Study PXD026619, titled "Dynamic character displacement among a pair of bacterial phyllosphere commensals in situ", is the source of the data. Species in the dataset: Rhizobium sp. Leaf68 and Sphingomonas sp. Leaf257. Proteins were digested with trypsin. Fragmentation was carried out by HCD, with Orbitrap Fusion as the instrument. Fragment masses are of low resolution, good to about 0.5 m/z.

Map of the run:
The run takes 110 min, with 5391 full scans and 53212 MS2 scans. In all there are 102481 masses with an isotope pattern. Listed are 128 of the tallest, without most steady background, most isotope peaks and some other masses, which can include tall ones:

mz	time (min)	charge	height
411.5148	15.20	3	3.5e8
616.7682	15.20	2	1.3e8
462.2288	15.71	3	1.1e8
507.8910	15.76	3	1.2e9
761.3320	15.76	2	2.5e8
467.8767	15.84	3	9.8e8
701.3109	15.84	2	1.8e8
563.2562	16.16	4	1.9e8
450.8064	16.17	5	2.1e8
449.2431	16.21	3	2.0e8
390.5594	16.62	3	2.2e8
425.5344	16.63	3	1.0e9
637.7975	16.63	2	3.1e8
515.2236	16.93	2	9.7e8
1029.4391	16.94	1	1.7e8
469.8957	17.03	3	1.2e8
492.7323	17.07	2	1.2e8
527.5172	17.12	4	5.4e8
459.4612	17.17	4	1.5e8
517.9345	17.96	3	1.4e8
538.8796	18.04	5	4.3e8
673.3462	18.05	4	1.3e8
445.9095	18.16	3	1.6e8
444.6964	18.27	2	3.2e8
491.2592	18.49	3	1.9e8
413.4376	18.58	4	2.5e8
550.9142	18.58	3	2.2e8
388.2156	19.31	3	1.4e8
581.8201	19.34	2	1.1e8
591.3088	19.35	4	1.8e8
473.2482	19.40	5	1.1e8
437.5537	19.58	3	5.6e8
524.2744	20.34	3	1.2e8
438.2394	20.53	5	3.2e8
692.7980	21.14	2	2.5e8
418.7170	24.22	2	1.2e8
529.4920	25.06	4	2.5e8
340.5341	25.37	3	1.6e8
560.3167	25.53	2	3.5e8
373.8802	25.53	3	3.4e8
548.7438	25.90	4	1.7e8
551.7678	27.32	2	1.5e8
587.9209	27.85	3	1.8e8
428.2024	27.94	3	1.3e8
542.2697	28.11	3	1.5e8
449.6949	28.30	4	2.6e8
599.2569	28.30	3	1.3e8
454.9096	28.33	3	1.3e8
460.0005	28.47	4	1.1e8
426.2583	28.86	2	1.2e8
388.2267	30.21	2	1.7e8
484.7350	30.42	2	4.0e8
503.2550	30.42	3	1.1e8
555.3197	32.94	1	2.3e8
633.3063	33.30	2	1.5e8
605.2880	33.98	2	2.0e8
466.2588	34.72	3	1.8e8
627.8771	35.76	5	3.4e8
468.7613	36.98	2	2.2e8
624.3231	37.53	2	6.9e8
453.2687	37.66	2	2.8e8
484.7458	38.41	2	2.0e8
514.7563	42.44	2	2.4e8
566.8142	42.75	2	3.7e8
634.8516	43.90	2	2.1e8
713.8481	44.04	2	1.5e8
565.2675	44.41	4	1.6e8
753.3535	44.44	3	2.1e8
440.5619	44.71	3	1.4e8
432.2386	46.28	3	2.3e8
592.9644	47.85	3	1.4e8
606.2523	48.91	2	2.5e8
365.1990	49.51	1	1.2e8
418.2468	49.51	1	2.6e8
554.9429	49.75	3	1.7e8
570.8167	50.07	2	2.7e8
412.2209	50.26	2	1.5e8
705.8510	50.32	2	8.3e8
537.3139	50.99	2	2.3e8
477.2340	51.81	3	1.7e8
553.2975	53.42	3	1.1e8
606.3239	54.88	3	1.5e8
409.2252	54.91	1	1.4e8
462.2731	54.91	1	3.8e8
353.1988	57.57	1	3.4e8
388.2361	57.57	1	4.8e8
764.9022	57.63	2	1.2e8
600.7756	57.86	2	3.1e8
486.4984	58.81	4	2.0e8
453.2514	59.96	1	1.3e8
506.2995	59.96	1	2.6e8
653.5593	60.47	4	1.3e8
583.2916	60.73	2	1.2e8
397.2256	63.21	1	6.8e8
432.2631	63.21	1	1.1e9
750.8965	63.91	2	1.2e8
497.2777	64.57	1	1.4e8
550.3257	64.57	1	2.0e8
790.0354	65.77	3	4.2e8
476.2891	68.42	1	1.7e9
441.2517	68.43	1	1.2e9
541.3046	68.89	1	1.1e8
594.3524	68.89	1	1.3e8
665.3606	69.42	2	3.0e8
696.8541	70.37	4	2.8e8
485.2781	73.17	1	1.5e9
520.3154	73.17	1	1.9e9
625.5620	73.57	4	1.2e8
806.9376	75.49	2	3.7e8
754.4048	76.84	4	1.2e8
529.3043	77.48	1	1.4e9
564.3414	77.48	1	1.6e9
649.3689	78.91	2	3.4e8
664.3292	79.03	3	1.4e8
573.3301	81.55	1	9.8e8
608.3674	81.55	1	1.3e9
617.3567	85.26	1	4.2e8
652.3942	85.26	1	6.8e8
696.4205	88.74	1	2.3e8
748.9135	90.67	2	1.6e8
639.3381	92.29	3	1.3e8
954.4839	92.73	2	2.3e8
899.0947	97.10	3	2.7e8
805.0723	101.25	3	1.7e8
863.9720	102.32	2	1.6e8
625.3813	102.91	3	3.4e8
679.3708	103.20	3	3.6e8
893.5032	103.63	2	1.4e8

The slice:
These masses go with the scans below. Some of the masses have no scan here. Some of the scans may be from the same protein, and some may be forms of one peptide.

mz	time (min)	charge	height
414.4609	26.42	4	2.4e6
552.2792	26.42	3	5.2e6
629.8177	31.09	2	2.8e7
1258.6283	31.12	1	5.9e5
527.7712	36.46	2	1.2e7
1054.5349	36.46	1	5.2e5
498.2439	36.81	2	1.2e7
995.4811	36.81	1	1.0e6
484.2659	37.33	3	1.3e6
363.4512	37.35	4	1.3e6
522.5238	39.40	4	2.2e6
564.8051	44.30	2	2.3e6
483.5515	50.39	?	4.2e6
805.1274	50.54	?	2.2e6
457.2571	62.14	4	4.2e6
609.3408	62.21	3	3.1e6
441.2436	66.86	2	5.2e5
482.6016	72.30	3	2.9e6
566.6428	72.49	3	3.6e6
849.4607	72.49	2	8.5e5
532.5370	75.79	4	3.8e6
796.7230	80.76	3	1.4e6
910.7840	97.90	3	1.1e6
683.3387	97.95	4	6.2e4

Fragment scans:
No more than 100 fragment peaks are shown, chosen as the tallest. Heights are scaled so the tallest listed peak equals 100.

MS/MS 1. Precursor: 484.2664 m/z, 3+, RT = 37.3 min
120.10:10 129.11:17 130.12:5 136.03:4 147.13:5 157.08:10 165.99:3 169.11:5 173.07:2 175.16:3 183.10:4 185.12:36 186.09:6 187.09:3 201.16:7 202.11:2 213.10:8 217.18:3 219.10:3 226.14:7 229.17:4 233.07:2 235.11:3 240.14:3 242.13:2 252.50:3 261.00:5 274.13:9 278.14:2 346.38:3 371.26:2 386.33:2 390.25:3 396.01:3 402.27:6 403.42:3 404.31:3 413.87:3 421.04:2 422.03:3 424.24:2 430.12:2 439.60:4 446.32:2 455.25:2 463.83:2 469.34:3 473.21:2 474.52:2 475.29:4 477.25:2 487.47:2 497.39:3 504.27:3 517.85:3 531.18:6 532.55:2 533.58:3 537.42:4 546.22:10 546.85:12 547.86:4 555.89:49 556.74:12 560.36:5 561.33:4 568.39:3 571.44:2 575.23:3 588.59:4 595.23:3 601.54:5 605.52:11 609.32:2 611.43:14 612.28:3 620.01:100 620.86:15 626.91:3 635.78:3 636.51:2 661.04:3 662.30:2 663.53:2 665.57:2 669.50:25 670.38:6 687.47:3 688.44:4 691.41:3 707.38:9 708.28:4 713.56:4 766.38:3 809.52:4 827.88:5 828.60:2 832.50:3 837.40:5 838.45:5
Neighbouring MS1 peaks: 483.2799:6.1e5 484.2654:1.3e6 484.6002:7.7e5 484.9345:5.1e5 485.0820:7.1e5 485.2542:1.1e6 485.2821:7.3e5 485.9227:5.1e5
Assignment: IVFGMTRDEVRK
Estimated confidence: very high, 98%
Protein: 2-isopropylmalate synthase (leuA, A0ABU5LSE4, Sphingomonas sanguinis)
Annotation: y1 = 147.13 | y3 = 402.27 | y9²⁺ = 546.22 | y10²⁺ = 620.01 | y11²⁺ = 669.50 | b2 = 213.10 | y1-H2O = 129.11 | a2 = 185.12 | F immonium = 120.10

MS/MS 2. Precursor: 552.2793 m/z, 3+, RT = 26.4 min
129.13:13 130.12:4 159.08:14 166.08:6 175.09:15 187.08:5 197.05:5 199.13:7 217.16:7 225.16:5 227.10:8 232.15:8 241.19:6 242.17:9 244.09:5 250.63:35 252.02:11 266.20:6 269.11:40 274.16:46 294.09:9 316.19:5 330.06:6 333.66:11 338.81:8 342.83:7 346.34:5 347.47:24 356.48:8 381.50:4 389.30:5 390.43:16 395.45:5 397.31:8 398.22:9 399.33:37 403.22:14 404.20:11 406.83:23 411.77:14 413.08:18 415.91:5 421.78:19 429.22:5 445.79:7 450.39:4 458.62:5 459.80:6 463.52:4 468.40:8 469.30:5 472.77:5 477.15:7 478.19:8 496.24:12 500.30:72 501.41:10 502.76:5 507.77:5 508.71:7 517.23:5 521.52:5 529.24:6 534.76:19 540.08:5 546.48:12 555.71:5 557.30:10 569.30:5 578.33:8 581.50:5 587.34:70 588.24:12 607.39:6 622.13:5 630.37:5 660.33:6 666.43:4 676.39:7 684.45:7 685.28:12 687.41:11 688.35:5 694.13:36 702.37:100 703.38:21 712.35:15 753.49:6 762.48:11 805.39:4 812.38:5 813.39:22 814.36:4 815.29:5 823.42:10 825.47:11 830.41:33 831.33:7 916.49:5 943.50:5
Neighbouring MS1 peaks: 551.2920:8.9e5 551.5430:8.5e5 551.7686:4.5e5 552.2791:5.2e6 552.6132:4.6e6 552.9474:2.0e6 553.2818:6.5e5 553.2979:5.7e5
Assignment: MHKVSELQDSPEVR
Estimated confidence: very high, 99%
Protein: Large ribosomal subunit protein uL30 (rpmD, A0A147J9Q8, Sphingomonas sanguinis)
Annotation: y1 = 175.09 | y2 = 274.16 | y3 = 403.22 | y4 = 500.30 | y4²⁺ = 250.63 | y5 = 587.34 | y6 = 702.37 | y7 = 830.41 | y8 = 943.50 | y12²⁺ = 694.13 | y13²⁺ = 762.48 | b2 = 269.11 | b3 = 397.31 | b4 = 496.24 | b6 = 712.35 | b7 = 825.47 | b7²⁺ = 413.08 | b9²⁺ = 534.76 | b10²⁺ = 578.33 | y7-NH3 = 813.39 | y7-H2O²⁺ = 406.83 | prec-H2O³⁺ = 546.48 | y4 isotope = 501.41 | y5 isotope = 588.24 | y6 isotope = 703.38 | y7-NH3 isotope = 814.36 | y7 isotope = 831.33

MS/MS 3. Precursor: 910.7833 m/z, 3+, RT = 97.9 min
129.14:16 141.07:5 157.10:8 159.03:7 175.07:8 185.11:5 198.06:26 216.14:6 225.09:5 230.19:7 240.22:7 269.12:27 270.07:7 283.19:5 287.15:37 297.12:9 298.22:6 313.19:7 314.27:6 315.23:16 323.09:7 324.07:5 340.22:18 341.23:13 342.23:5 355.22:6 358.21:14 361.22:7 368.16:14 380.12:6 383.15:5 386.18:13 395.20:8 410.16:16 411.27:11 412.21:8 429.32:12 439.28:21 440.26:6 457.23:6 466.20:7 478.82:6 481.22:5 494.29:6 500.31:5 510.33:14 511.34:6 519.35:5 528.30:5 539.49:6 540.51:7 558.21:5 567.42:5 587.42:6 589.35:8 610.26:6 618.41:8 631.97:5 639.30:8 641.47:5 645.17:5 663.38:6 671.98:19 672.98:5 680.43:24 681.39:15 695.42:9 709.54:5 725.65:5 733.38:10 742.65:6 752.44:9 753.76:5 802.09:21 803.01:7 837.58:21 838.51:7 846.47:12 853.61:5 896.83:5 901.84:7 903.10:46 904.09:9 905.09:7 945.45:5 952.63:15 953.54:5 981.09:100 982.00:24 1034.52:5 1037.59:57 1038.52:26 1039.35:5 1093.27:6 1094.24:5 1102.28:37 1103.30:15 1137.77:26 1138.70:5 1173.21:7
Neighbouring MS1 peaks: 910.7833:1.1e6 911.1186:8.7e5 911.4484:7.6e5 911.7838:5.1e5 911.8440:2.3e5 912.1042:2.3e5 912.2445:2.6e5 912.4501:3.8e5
Assignment: GTGVAAAELGVMAGADRVEGC(cam)LLGNGER
Estimated confidence: very high, 99%
Protein: 2-isopropylmalate synthase (leuA, A0ABU5LSE4, Sphingomonas sanguinis)
Annotation: y1 = 175.07 | y3 = 361.22 | y12²⁺ = 680.43 | y15²⁺ = 802.09 | y16²⁺ = 837.58 | y17²⁺ = 903.10 | y18²⁺ = 952.63 | y19²⁺ = 981.09 | y20²⁺ = 1037.59 | y21²⁺ = 1102.28 | y22²⁺ = 1137.77 | y23²⁺ = 1173.21 | b2 = 159.03 | b3 = 216.14 | b4 = 315.23 | b5 = 386.18 | b7 = 528.30 | b2-H2O = 141.07 | b3-H2O = 198.06 | b4-H2O = 297.12 | b5-H2O = 368.16 | b6-H2O = 439.28 | b8-H2O = 639.30 | b9-H2O = 752.44 | a5 = 358.21 | a6 = 429.32 | y2-NH3 or a4 = 287.15 | b6-H2O isotope = 440.26

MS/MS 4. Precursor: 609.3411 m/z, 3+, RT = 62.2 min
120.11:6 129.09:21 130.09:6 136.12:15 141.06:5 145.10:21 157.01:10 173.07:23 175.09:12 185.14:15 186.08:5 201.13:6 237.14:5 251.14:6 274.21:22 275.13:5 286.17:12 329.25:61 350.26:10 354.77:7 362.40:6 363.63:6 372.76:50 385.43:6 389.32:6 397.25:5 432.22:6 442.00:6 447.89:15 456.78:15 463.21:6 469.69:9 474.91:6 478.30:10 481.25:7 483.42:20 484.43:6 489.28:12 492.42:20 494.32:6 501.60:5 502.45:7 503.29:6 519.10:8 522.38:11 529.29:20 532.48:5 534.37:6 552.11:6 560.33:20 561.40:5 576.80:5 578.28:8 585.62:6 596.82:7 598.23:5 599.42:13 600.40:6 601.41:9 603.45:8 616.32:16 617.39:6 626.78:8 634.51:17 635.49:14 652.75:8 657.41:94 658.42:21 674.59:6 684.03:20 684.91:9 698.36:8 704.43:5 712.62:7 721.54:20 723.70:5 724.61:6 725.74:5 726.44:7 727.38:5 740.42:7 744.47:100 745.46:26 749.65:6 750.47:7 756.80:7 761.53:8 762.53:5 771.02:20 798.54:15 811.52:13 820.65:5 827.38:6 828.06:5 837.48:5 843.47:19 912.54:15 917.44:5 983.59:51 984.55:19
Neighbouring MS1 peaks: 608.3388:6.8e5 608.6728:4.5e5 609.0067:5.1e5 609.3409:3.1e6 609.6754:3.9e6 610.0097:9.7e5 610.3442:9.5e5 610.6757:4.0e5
Assignment: TAIVHLYNAVSPAWRK
Estimated confidence: very high, 99%
Protein: 2-isopropylmalate synthase (leuA, A0ABU5LSE4, Sphingomonas sanguinis)
Annotation: y3 = 489.28 | y4 = 560.33 | y5 = 657.41 | y5²⁺ = 329.25 | y6 = 744.47 | y6²⁺ = 372.76 | y7 = 843.47 | y12²⁺ = 721.54 | y13²⁺ = 771.02 | b2 = 173.07 | b3 = 286.17 | b5 = 522.38 | b7 = 798.54 | b8 = 912.54 | b8²⁺ = 456.78 | b9 = 983.59 | b9²⁺ = 492.42 | y1-H2O = 129.09 | y6-H2O = 726.44 | b8-H2O²⁺ = 447.89 | b9-H2O²⁺ = 483.42 | a2 = 145.10 | prec-H2O³⁺ = 603.45 | Y immonium = 136.12 | y4 isotope = 561.40 | y5 isotope = 658.42 | y6 isotope = 745.46 | b9 isotope = 984.55

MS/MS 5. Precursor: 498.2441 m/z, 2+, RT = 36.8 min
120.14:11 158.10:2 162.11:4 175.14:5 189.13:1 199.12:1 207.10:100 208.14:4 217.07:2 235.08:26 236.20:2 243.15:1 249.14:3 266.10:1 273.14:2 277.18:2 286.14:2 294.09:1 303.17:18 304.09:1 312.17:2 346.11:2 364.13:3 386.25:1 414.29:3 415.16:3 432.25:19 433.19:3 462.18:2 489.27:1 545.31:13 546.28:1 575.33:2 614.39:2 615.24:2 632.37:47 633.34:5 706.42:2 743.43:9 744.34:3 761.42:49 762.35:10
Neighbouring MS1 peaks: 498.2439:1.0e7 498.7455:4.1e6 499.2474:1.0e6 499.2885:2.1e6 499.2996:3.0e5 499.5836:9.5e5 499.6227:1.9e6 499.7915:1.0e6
Assignment: SFESLEGAR
Estimated confidence: very high, 99%
Protein: 2-isopropylmalate synthase (leuA, A0ABU5LSE4, Sphingomonas sanguinis)
Annotation: y1 = 175.14 | y3 = 303.17 | y4 = 432.25 | y5 = 545.31 | y6 = 632.37 | y7 = 761.42 | b2 = 235.08 | b3 = 364.13 | y3-NH3 = 286.14 | y4-H2O = 414.29 | y6-H2O = 614.39 | y7-H2O = 743.43 | b2-H2O = 217.07 | b3-H2O = 346.11 | a2 = 207.10 | F immonium = 120.14 | y6 isotope = 633.34 | y7 isotope = 762.35

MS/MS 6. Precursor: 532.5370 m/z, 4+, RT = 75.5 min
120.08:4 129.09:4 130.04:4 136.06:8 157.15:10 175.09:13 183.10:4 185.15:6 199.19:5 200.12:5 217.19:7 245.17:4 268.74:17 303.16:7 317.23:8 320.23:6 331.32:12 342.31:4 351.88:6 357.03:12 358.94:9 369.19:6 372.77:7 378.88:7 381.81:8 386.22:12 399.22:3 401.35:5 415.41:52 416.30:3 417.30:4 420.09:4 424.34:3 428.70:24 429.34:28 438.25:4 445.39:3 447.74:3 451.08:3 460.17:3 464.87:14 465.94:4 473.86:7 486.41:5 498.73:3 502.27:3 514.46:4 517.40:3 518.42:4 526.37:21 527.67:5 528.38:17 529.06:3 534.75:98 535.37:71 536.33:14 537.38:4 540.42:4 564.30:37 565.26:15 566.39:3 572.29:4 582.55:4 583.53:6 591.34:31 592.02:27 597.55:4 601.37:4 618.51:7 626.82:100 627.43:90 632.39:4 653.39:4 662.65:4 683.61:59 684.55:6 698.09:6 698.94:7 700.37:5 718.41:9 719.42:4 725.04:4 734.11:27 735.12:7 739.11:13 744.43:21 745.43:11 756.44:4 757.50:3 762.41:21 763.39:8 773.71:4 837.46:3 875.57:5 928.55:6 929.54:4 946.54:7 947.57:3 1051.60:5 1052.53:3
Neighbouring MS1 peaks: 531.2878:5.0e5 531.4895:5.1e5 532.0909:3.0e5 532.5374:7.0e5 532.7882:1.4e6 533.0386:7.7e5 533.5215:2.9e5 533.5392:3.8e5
Assignment: YRPFPTIALPDRQWPNR
Estimated confidence: very high, 99%
Protein: 2-isopropylmalate synthase (leuA, A0ABU5LSE4, Sphingomonas sanguinis)
Annotation: y1 = 175.09 | y3 = 386.22 | y4 = 572.29 | y5 = 700.37 | y6²⁺ = 428.70 | y8²⁺ = 534.75 | y8³⁺ = 357.03 | y9²⁺ = 591.34 | y10²⁺ = 626.82 | y11²⁺ = 683.61 | y12²⁺ = 734.11 | b2 = 320.23 | b3 = 417.30 | b4 = 564.30 | b5²⁺ = 331.32 | b6 = 762.41 | b6²⁺ = 381.81 | b7 = 875.57 | b8 = 946.54 | y1-H2O = 157.15 | b6-H2O = 744.43 | b8-H2O²⁺ = 464.87 | prec-H2O⁴⁺ = 528.38 | F immonium = 120.08 | b4 isotope = 565.26 | b6-H2O isotope = 745.43 | b6 isotope = 763.39 | b8 isotope = 947.57

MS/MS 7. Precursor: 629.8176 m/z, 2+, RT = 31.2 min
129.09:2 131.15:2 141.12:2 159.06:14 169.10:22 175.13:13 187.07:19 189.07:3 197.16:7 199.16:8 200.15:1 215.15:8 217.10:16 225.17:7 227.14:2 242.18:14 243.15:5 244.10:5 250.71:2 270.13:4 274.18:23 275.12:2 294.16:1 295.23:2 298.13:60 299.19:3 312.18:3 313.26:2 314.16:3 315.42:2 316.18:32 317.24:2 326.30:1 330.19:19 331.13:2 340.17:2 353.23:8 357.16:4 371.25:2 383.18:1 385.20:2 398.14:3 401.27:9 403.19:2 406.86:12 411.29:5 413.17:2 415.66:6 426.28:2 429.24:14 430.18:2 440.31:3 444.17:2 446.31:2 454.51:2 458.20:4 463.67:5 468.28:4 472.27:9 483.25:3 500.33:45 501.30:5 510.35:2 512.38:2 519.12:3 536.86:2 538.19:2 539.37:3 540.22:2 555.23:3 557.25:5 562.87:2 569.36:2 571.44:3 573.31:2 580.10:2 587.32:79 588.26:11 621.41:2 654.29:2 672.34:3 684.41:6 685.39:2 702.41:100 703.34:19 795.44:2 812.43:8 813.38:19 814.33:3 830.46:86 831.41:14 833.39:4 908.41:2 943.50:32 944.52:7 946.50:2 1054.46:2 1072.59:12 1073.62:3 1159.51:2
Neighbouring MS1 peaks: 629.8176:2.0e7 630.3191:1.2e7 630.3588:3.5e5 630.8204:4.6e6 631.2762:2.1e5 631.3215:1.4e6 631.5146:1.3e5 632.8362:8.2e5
Compared with scan 2, this peptide measures about 396.20 Da lighter. The peaks in common include scan 2's y1, y2, y4, y5, y6, y7 and y8. Moved by the same mass: that scan's b6 to 316.18 (b3 here), b7 to 429.24 (b4 here).
Assignment: VSELQDSPEVR
Estimated confidence: very high, 99%
Protein: Large ribosomal subunit protein uL30 (rpmD, A0A147J9Q8, Sphingomonas sanguinis)
Annotation: y1 = 175.13 | y2 = 274.18 | y4 = 500.33 | y5 = 587.32 | y6 = 702.41 | y7 = 830.46 | y8 = 943.50 | y8²⁺ = 472.27 | y9 = 1072.59 | y9²⁺ = 536.86 | y10 = 1159.51 | b2 = 187.07 | b3 = 316.18 | b4 = 429.24 | b5 = 557.25 | b6 = 672.34 | y4-NH3 = 483.25 | y5-H2O = 569.36 | y6-H2O = 684.41 | y7-H2O = 812.43 | y7-NH3 = 813.38 | y7-H2O²⁺ = 406.86 | y9-H2O = 1054.46 | b2-H2O = 169.10 | b3-H2O = 298.13 | b4-H2O = 411.29 | b5-H2O = 539.37 | a2 = 159.06 | a4 = 401.27 | b4 isotope = 430.18 | y4 isotope = 501.30 | y5 isotope = 588.26 | y6 isotope = 703.34 | y7-NH3 isotope = 814.33 | y7 isotope = 831.41 | y8 isotope = 944.52 | y9 isotope = 1073.62

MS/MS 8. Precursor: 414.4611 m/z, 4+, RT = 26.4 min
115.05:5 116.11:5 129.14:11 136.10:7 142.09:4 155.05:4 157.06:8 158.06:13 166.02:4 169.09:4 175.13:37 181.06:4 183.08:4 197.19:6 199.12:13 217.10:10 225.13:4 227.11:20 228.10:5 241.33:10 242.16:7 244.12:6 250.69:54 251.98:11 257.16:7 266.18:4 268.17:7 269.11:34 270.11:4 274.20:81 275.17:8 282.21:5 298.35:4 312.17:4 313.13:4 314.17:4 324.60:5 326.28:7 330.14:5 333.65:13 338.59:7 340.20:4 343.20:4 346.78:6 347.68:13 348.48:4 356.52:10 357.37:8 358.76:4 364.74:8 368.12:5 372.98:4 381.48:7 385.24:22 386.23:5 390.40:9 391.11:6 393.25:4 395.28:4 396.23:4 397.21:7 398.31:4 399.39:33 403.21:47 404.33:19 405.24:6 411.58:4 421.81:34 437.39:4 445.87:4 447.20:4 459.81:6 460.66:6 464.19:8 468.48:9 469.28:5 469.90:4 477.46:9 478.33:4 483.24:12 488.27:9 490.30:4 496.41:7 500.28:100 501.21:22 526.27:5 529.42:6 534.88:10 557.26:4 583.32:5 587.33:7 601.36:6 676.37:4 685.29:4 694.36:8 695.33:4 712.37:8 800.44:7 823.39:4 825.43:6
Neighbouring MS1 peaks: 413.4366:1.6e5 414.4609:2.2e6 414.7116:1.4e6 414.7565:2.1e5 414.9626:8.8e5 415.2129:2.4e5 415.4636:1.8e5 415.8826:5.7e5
The same neutral mass as scan 2, in a different charge state and at about the same time. The peaks in common include scan 2's b7, b9²⁺, y1, y2, y3, y4, y4²⁺ and y5.
Assignment: MHKVSELQDSPEVR
Estimated confidence: very high, 99%
Protein: Large ribosomal subunit protein uL30 (rpmD, A0A147J9Q8, Sphingomonas sanguinis)
Annotation: y1 = 175.13 | y2 = 274.20 | y3 = 403.21 | y4 = 500.28 | y4²⁺ = 250.69 | y5 = 587.33 | b2 = 269.11 | b3 = 397.21 | b3²⁺ = 199.12 | b5 = 583.32 | b6 = 712.37 | b7 = 825.43 | b8²⁺ = 477.46 | b9²⁺ = 534.88 | y1-H2O = 157.06 | y1-NH3 = 158.06 | y3-H2O = 385.24 | y4-NH3 = 483.24 | b8-H2O²⁺ = 468.48 | b6-H2O or y12²⁺ = 694.36 | y4 isotope = 501.21

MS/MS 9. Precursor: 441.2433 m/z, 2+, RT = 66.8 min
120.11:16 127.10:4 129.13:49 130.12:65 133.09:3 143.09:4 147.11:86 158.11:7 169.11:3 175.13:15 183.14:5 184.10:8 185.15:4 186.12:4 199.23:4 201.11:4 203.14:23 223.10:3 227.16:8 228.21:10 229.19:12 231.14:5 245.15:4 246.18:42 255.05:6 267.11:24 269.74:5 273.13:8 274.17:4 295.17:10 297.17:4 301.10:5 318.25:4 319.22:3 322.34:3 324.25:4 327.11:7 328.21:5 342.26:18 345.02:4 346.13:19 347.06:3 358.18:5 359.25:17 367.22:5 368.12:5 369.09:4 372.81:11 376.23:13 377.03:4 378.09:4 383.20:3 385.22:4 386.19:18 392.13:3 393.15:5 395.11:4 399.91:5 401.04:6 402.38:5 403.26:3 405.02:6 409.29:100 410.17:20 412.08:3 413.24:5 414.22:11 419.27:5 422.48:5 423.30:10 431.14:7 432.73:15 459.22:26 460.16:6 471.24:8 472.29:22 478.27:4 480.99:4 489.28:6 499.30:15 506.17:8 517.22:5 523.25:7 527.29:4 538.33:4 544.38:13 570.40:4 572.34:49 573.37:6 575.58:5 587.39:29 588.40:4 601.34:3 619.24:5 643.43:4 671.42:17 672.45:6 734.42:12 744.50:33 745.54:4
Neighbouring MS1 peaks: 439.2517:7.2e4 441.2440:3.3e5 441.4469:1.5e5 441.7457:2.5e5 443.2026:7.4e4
Assignment: M(ox)FDLLVK
Estimated confidence: very high, 99%
Protein: 2-isopropylmalate synthase (leuA, A0ABU5LSE4, Sphingomonas sanguinis)
Annotation: y1 = 147.11 | y2 = 246.18 | y3 = 359.25 | y4 = 472.29 | y5 = 587.39 | y6 = 734.42 | b2 = 295.17 | b3 = 410.17 | b4 = 523.25 | y1-H2O = 129.13 | y1-NH3 = 130.12 | y2-H2O = 228.21 | y2-NH3 = 229.19 | y3-NH3 = 342.26 | b3-H2O = 392.13 | a2 = 267.11 | F immonium = 120.11 | y5 isotope = 588.40

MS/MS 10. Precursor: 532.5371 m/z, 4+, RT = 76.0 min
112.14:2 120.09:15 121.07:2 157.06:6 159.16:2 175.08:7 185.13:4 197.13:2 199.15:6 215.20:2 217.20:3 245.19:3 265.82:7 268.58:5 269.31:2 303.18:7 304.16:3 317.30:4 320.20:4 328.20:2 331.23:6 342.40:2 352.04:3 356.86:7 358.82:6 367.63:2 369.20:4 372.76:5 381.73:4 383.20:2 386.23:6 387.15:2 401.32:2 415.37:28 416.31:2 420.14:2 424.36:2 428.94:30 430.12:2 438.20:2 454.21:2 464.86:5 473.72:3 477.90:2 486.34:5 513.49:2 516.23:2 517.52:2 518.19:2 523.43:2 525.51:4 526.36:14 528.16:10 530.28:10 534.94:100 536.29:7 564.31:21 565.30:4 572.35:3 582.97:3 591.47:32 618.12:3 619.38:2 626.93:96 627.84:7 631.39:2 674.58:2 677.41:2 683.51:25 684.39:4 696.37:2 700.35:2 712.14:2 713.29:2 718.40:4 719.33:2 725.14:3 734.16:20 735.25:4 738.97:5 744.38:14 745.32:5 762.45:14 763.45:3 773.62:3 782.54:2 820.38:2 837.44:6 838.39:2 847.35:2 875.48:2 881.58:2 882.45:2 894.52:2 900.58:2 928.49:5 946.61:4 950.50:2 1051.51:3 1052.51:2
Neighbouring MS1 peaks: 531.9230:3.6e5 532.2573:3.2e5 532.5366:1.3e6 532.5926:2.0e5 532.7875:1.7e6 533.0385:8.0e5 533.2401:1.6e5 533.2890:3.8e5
Same precursor as scan 6 and at about the same time. Recurring here: that scan's y3, y4, y6²⁺, y8²⁺, y9²⁺, y10²⁺, y11²⁺ and y12²⁺.
Assignment: YRPFPTIALPDRQWPNR
Estimated confidence: very high, 99%
Protein: 2-isopropylmalate synthase (leuA, A0ABU5LSE4, Sphingomonas sanguinis)
Annotation: y1 = 175.08 | y3 = 386.23 | y4 = 572.35 | y6²⁺ = 428.94 | y8²⁺ = 534.94 | y9²⁺ = 591.47 | y10²⁺ = 626.93 | y11²⁺ = 683.51 | y12²⁺ = 734.16 | b2 = 320.20 | b4 = 564.31 | b6 = 762.45 | b8 = 946.61 | b9²⁺ = 530.28 | y3-NH3 = 369.20 | b2-NH3 = 303.18 | b6-H2O = 744.38 | prec-H2O⁴⁺ = 528.16 | F immonium = 120.09 | y3 isotope = 387.15 | b4 isotope = 565.30 | b6 isotope = 763.45

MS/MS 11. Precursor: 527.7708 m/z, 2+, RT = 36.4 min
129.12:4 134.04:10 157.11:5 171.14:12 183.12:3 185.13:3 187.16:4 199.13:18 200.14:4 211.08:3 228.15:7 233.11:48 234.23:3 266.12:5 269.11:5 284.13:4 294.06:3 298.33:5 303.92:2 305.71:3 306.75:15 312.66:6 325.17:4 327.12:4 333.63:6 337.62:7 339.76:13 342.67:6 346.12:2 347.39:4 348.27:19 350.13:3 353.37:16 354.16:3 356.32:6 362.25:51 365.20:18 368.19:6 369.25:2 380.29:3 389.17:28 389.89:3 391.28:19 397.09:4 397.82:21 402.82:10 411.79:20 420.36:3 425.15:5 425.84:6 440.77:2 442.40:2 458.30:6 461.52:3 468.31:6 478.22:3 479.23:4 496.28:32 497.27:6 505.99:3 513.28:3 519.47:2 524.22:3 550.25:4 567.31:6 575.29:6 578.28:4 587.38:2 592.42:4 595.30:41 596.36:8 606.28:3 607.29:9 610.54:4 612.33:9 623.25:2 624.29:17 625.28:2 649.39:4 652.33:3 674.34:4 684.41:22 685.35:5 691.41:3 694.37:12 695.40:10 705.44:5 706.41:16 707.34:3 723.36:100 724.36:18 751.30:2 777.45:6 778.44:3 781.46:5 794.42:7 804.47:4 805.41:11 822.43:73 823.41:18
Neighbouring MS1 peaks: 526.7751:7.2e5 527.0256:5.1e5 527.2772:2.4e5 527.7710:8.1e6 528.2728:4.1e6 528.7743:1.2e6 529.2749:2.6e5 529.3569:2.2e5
Assignment: VQHMVQVVD
Estimated confidence: very high, 98%
Protein: Large ribosomal subunit protein uL30 (rpmD, A0A147J9Q8, Sphingomonas sanguinis)
Annotation: y1 = 134.04 | y2 = 233.11 | b2 = 228.15 | b3 = 365.20 | b4 = 496.28 | b5 = 595.30 | b6 = 723.36 | b6²⁺ = 362.25 | b7 = 822.43 | b7²⁺ = 411.79 | b2-NH3 = 211.08 | b3-NH3 = 348.27 | b4-NH3 = 479.23 | b5-NH3 = 578.28 | b6-H2O = 705.44 | b6-NH3 = 706.41 | b7-H2O = 804.47 | b7-NH3 = 805.41 | b4 isotope = 497.27 | b5 isotope = 596.36 | b6-NH3 isotope = 707.34 | b6 isotope = 724.36 | b7 isotope = 823.41

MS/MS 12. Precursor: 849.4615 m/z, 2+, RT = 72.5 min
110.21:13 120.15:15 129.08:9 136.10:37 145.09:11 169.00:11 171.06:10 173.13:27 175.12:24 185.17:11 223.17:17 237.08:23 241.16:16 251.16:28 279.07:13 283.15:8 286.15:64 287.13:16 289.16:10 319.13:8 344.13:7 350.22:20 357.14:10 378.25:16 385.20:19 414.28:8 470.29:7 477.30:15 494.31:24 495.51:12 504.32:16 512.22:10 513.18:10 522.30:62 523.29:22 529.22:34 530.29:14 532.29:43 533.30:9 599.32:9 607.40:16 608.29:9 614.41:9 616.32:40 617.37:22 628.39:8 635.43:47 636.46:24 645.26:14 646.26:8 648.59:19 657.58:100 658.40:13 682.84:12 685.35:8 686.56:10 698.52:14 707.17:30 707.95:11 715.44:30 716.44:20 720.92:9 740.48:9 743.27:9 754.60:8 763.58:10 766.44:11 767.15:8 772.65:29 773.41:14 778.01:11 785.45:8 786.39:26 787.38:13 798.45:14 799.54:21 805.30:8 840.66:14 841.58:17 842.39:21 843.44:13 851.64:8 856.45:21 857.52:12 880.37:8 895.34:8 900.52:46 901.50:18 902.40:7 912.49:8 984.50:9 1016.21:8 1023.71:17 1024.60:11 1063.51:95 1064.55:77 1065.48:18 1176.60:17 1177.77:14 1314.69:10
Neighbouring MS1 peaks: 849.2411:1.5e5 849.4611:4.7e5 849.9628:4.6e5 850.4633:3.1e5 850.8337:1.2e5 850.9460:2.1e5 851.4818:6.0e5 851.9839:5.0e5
Relative to scan 4, this peptide measures about 128.09 Da lighter. Recurring here: that scan's b2, b3, b5, b7 and b8. Shifted by that mass, divided by the ion's charge: scan 4's y5 to 529.22 (y4 here), y6 to 616.32 (y5 here), y7 to 715.44 (y6 here), y12²⁺ to 657.58 (y11²⁺ here).
Assignment: TAIVHLYNAVSPAWR
Estimated confidence: very high, 99%
Protein: 2-isopropylmalate synthase (leuA, A0ABU5LSE4, Sphingomonas sanguinis)
Annotation: y1 = 175.12 | y4 = 529.22 | y5 = 616.32 | y6 = 715.44 | y7 = 786.39 | y8 = 900.52 | y9 = 1063.51 | y9²⁺ = 532.29 | y10 = 1176.60 | y11²⁺ = 657.58 | y13²⁺ = 763.58 | b2 = 173.13 | b3 = 286.15 | b4 = 385.20 | b5 = 522.30 | b6 = 635.43 | b7 = 798.45 | b8 = 912.49 | y2-NH3 = 344.13 | y4-NH3 = 512.22 | y5-NH3 = 599.32 | b5-H2O = 504.32 | b8-NH3 = 895.34 | a2 = 145.09 | a5 = 494.31 | a6 = 607.40 | prec-H2O²⁺ = 840.66 | H immonium = 110.21 | Y immonium = 136.10 | b5 isotope = 523.29 | y4 isotope = 530.29 | b6 isotope = 636.46 | y7 isotope = 787.38 | y8 isotope = 901.50 | y9 isotope = 1064.55 | y10 isotope = 1177.77

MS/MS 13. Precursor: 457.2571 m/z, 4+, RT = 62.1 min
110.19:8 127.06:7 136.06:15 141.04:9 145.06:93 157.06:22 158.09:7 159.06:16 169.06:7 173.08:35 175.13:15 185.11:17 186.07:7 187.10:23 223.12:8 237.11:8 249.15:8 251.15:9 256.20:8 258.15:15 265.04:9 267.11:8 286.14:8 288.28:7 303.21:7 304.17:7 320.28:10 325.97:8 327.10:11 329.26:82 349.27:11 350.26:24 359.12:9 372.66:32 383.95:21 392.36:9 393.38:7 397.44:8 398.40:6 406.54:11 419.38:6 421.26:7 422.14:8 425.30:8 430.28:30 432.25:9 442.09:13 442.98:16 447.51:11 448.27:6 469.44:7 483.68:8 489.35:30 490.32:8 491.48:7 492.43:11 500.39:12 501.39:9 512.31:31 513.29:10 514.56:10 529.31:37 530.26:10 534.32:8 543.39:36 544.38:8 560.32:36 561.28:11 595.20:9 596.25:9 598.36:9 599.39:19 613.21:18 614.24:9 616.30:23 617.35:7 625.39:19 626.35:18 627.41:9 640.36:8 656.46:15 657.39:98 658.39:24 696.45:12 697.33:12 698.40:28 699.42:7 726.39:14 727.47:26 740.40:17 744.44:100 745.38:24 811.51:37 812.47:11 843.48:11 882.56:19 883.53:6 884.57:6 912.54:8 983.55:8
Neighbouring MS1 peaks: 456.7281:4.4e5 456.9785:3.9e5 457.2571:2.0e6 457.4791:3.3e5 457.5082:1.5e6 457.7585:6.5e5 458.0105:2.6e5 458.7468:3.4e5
The same neutral mass as scan 4, at another charge and at about the same time. The peaks in common include scan 4's b9²⁺, y3, y4, y5, y5²⁺, y6, y6²⁺ and y7.
Assignment: TAIVHLYNAVSPAWRK
Estimated confidence: very high, 99%
Protein: 2-isopropylmalate synthase (leuA, A0ABU5LSE4, Sphingomonas sanguinis)
Annotation: y2 = 303.21 | y3 = 489.35 | y4 = 560.32 | y5 = 657.39 | y5²⁺ = 329.26 | y6 = 744.44 | y6²⁺ = 372.66 | y7 = 843.48 | y10²⁺ = 596.25 | b2 = 173.08 | b3 = 286.14 | b8 = 912.54 | b9 = 983.55 | b9²⁺ = 492.43 | y5-NH3 = 640.36 | y6-H2O = 726.39 | a2 = 145.06 | a3 = 258.15 | H immonium = 110.19 | Y immonium = 136.06 | W immonium = 159.06 | y3 isotope = 490.32 | y4 isotope = 561.28 | y5 isotope = 658.39 | y6 isotope = 745.38

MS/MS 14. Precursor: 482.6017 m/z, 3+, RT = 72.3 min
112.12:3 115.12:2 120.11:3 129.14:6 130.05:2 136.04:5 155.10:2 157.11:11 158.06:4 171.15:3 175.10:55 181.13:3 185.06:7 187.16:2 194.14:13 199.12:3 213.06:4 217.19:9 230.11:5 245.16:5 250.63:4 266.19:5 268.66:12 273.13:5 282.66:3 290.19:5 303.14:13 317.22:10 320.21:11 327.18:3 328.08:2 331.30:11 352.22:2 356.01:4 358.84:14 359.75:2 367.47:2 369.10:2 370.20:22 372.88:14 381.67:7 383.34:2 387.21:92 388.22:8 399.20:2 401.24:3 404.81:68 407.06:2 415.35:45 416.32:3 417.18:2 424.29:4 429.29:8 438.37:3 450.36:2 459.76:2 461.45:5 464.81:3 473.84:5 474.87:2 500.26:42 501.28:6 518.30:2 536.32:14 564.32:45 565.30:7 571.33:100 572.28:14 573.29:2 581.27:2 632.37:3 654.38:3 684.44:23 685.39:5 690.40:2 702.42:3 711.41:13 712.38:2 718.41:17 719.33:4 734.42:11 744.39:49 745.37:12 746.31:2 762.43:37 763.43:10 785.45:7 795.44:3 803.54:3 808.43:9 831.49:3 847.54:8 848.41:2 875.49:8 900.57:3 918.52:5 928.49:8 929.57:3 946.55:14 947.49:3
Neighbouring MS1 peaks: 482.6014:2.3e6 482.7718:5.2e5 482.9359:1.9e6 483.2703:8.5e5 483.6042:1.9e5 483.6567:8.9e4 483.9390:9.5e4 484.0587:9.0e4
Against scan 6, this peptide measures about 681.34 Da lighter. Shared peaks include that scan's b2, b4, b5²⁺, b6, b7, b8 and y1. Shifted by that mass, divided by the ion's charge: scan 6's y8²⁺ to 194.14 (y3²⁺ here).
Assignment: YRPFPTIALPDR
Estimated confidence: very high, 99%
Protein: 2-isopropylmalate synthase (leuA, A0ABU5LSE4, Sphingomonas sanguinis)
Annotation: y1 = 175.10 | y2 = 290.19 | y3 = 387.21 | y3²⁺ = 194.14 | y4 = 500.26 | y5 = 571.33 | y6 = 684.44 | y7 = 785.45 | b2 = 320.21 | b4 = 564.32 | b5²⁺ = 331.30 | b6 = 762.43 | b7 = 875.49 | b7²⁺ = 438.37 | b8 = 946.55 | b8²⁺ = 473.84 | y1-H2O = 157.11 | y2-NH3 = 273.13 | y3-NH3 = 370.20 | b2-NH3 = 303.14 | b3-H2O = 399.20 | b6-H2O = 744.39 | b6-H2O²⁺ = 372.88 | b7-H2O²⁺ = 429.29 | b8-H2O = 928.49 | a4 = 536.32 | F immonium = 120.11 | y3 isotope = 388.22 | y4 isotope = 501.28 | b4 isotope = 565.30 | y5 isotope = 572.28 | y6 isotope = 685.39 | b6-H2O isotope = 745.37 | b6 isotope = 763.43 | b8-H2O isotope = 929.57 | b8 isotope = 947.49

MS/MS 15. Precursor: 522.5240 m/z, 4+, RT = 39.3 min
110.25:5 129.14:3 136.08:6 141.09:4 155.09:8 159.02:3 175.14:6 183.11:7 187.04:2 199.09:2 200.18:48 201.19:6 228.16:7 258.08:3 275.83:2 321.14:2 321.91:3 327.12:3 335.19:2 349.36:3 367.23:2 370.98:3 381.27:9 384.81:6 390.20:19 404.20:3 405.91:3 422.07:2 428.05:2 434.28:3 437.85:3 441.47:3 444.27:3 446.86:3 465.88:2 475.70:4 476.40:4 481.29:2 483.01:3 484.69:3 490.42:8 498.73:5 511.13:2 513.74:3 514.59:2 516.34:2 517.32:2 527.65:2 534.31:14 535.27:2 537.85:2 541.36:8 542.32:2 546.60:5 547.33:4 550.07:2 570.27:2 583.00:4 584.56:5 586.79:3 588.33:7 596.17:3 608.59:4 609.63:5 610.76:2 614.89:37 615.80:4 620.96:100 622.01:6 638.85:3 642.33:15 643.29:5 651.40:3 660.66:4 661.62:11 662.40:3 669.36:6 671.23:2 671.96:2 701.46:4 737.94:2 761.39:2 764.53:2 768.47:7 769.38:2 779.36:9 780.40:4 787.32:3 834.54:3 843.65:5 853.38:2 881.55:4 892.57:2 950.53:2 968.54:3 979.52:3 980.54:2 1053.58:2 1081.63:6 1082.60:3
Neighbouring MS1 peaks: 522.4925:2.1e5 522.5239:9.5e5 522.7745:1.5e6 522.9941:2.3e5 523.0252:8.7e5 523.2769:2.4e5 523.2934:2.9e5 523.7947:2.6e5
Assignment: NIPNRDSVVISLHTHNDR
Estimated confidence: very high, 99%
Protein: 2-isopropylmalate synthase (leuA, A0ABU5LSE4, Sphingomonas sanguinis)
Annotation: y1 = 175.14 | y3 = 404.20 | y4 = 541.36 | y5 = 642.33 | y6 = 779.36 | y8 = 979.52 | y16³⁺ = 620.96 | b2 = 228.16 | y6-H2O²⁺ = 381.27 | y16-H2O³⁺ = 614.89 | a2 = 200.18 | y6²⁺ or b7-H2O²⁺ = 390.20 | y4 isotope = 542.32 | y5 isotope = 643.29 | y8 isotope = 980.54

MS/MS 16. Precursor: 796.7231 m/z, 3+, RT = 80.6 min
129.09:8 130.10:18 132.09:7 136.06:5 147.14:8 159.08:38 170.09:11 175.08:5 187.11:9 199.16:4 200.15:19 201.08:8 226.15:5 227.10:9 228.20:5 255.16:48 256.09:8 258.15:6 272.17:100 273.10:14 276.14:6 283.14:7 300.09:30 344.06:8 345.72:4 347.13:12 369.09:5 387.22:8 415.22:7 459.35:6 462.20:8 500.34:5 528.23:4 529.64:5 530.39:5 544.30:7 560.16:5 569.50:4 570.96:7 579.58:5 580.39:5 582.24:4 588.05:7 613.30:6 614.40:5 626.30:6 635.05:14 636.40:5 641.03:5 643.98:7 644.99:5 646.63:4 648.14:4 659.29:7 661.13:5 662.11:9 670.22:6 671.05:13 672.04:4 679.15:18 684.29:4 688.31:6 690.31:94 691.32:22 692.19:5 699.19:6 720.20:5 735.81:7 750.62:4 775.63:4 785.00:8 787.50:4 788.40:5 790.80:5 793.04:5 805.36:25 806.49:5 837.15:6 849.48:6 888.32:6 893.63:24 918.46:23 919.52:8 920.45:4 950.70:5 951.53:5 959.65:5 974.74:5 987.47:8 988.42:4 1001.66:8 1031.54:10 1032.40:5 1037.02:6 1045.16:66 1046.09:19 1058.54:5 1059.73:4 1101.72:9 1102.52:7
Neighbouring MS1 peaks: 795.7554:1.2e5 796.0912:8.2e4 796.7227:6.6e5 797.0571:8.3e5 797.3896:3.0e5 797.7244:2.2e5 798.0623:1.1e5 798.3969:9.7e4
Assignment: WLSTDLRDGNQALIDPMDAEK
Estimated confidence: very high, 99%
Protein: 2-isopropylmalate synthase (leuA, A0ABU5LSE4, Sphingomonas sanguinis)
Annotation: y1 = 147.14 | y2 = 276.14 | y3 = 347.13 | y4 = 462.20 | y6 = 690.31 | y7 = 805.36 | y8 = 918.46 | y9 = 1031.54 | y16²⁺ = 893.63 | y19²⁺ = 1045.16 | y20²⁺ = 1101.72 | b2 = 300.09 | b3 = 387.22 | b8 = 987.47 | b12²⁺ = 679.15 | y1-H2O = 129.09 | y1-NH3 = 130.10 | y2-H2O = 258.15 | a2 = 272.17 | W immonium = 159.08 | y6 isotope = 691.32 | y7 isotope = 806.49 | y8 isotope = 919.52 | b8 isotope = 988.42 | y9 isotope = 1032.40

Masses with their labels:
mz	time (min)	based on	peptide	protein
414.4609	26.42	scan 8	MHKVSELQDSPEVR	rpmD
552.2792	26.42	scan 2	MHKVSELQDSPEVR	rpmD
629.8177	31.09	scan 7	VSELQDSPEVR	rpmD
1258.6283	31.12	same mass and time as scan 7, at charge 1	VSELQDSPEVR	rpmD
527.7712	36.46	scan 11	VQHMVQVVD	rpmD
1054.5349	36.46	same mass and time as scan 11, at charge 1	VQHMVQVVD	rpmD
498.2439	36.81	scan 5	SFESLEGAR	leuA
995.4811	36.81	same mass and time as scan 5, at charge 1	SFESLEGAR	leuA
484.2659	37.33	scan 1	IVFGMTRDEVRK	leuA
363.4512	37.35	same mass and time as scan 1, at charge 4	IVFGMTRDEVRK	leuA
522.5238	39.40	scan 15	NIPNRDSVVISLHTHNDR	leuA
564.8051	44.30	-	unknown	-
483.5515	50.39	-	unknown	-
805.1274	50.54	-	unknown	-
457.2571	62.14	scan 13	TAIVHLYNAVSPAWRK	leuA
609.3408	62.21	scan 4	TAIVHLYNAVSPAWRK	leuA
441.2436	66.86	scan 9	M(ox)FDLLVK	leuA
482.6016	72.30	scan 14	YRPFPTIALPDR	leuA
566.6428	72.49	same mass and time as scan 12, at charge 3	TAIVHLYNAVSPAWR	leuA
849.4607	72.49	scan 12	TAIVHLYNAVSPAWR	leuA
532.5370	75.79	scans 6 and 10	YRPFPTIALPDRQWPNR	leuA
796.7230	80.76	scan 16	WLSTDLRDGNQALIDPMDAEK	leuA
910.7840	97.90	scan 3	GTGVAAAELGVMAGADRVEGC(cam)LLGNGER	leuA
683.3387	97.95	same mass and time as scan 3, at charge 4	GTGVAAAELGVMAGADRVEGC(cam)LLGNGER	leuA

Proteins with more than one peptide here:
- Scans 1, 3, 4, 5, 6, 9, 10, 12, 13, 14, 15 and 16: 10 peptides of 2-isopropylmalate synthase (leuA, A0ABU5LSE4, Sphingomonas sanguinis). These scans cover residues 9-25, 33-53, 57-63, 113-149 and 232-277 of its 552 residues.
- Scans 2, 7, 8 and 11: 3 peptides of Large ribosomal subunit protein uL30 (rpmD, A0A147J9Q8, Sphingomonas sanguinis). These scans cover residues 31-44 and 50-58 of its 58 residues.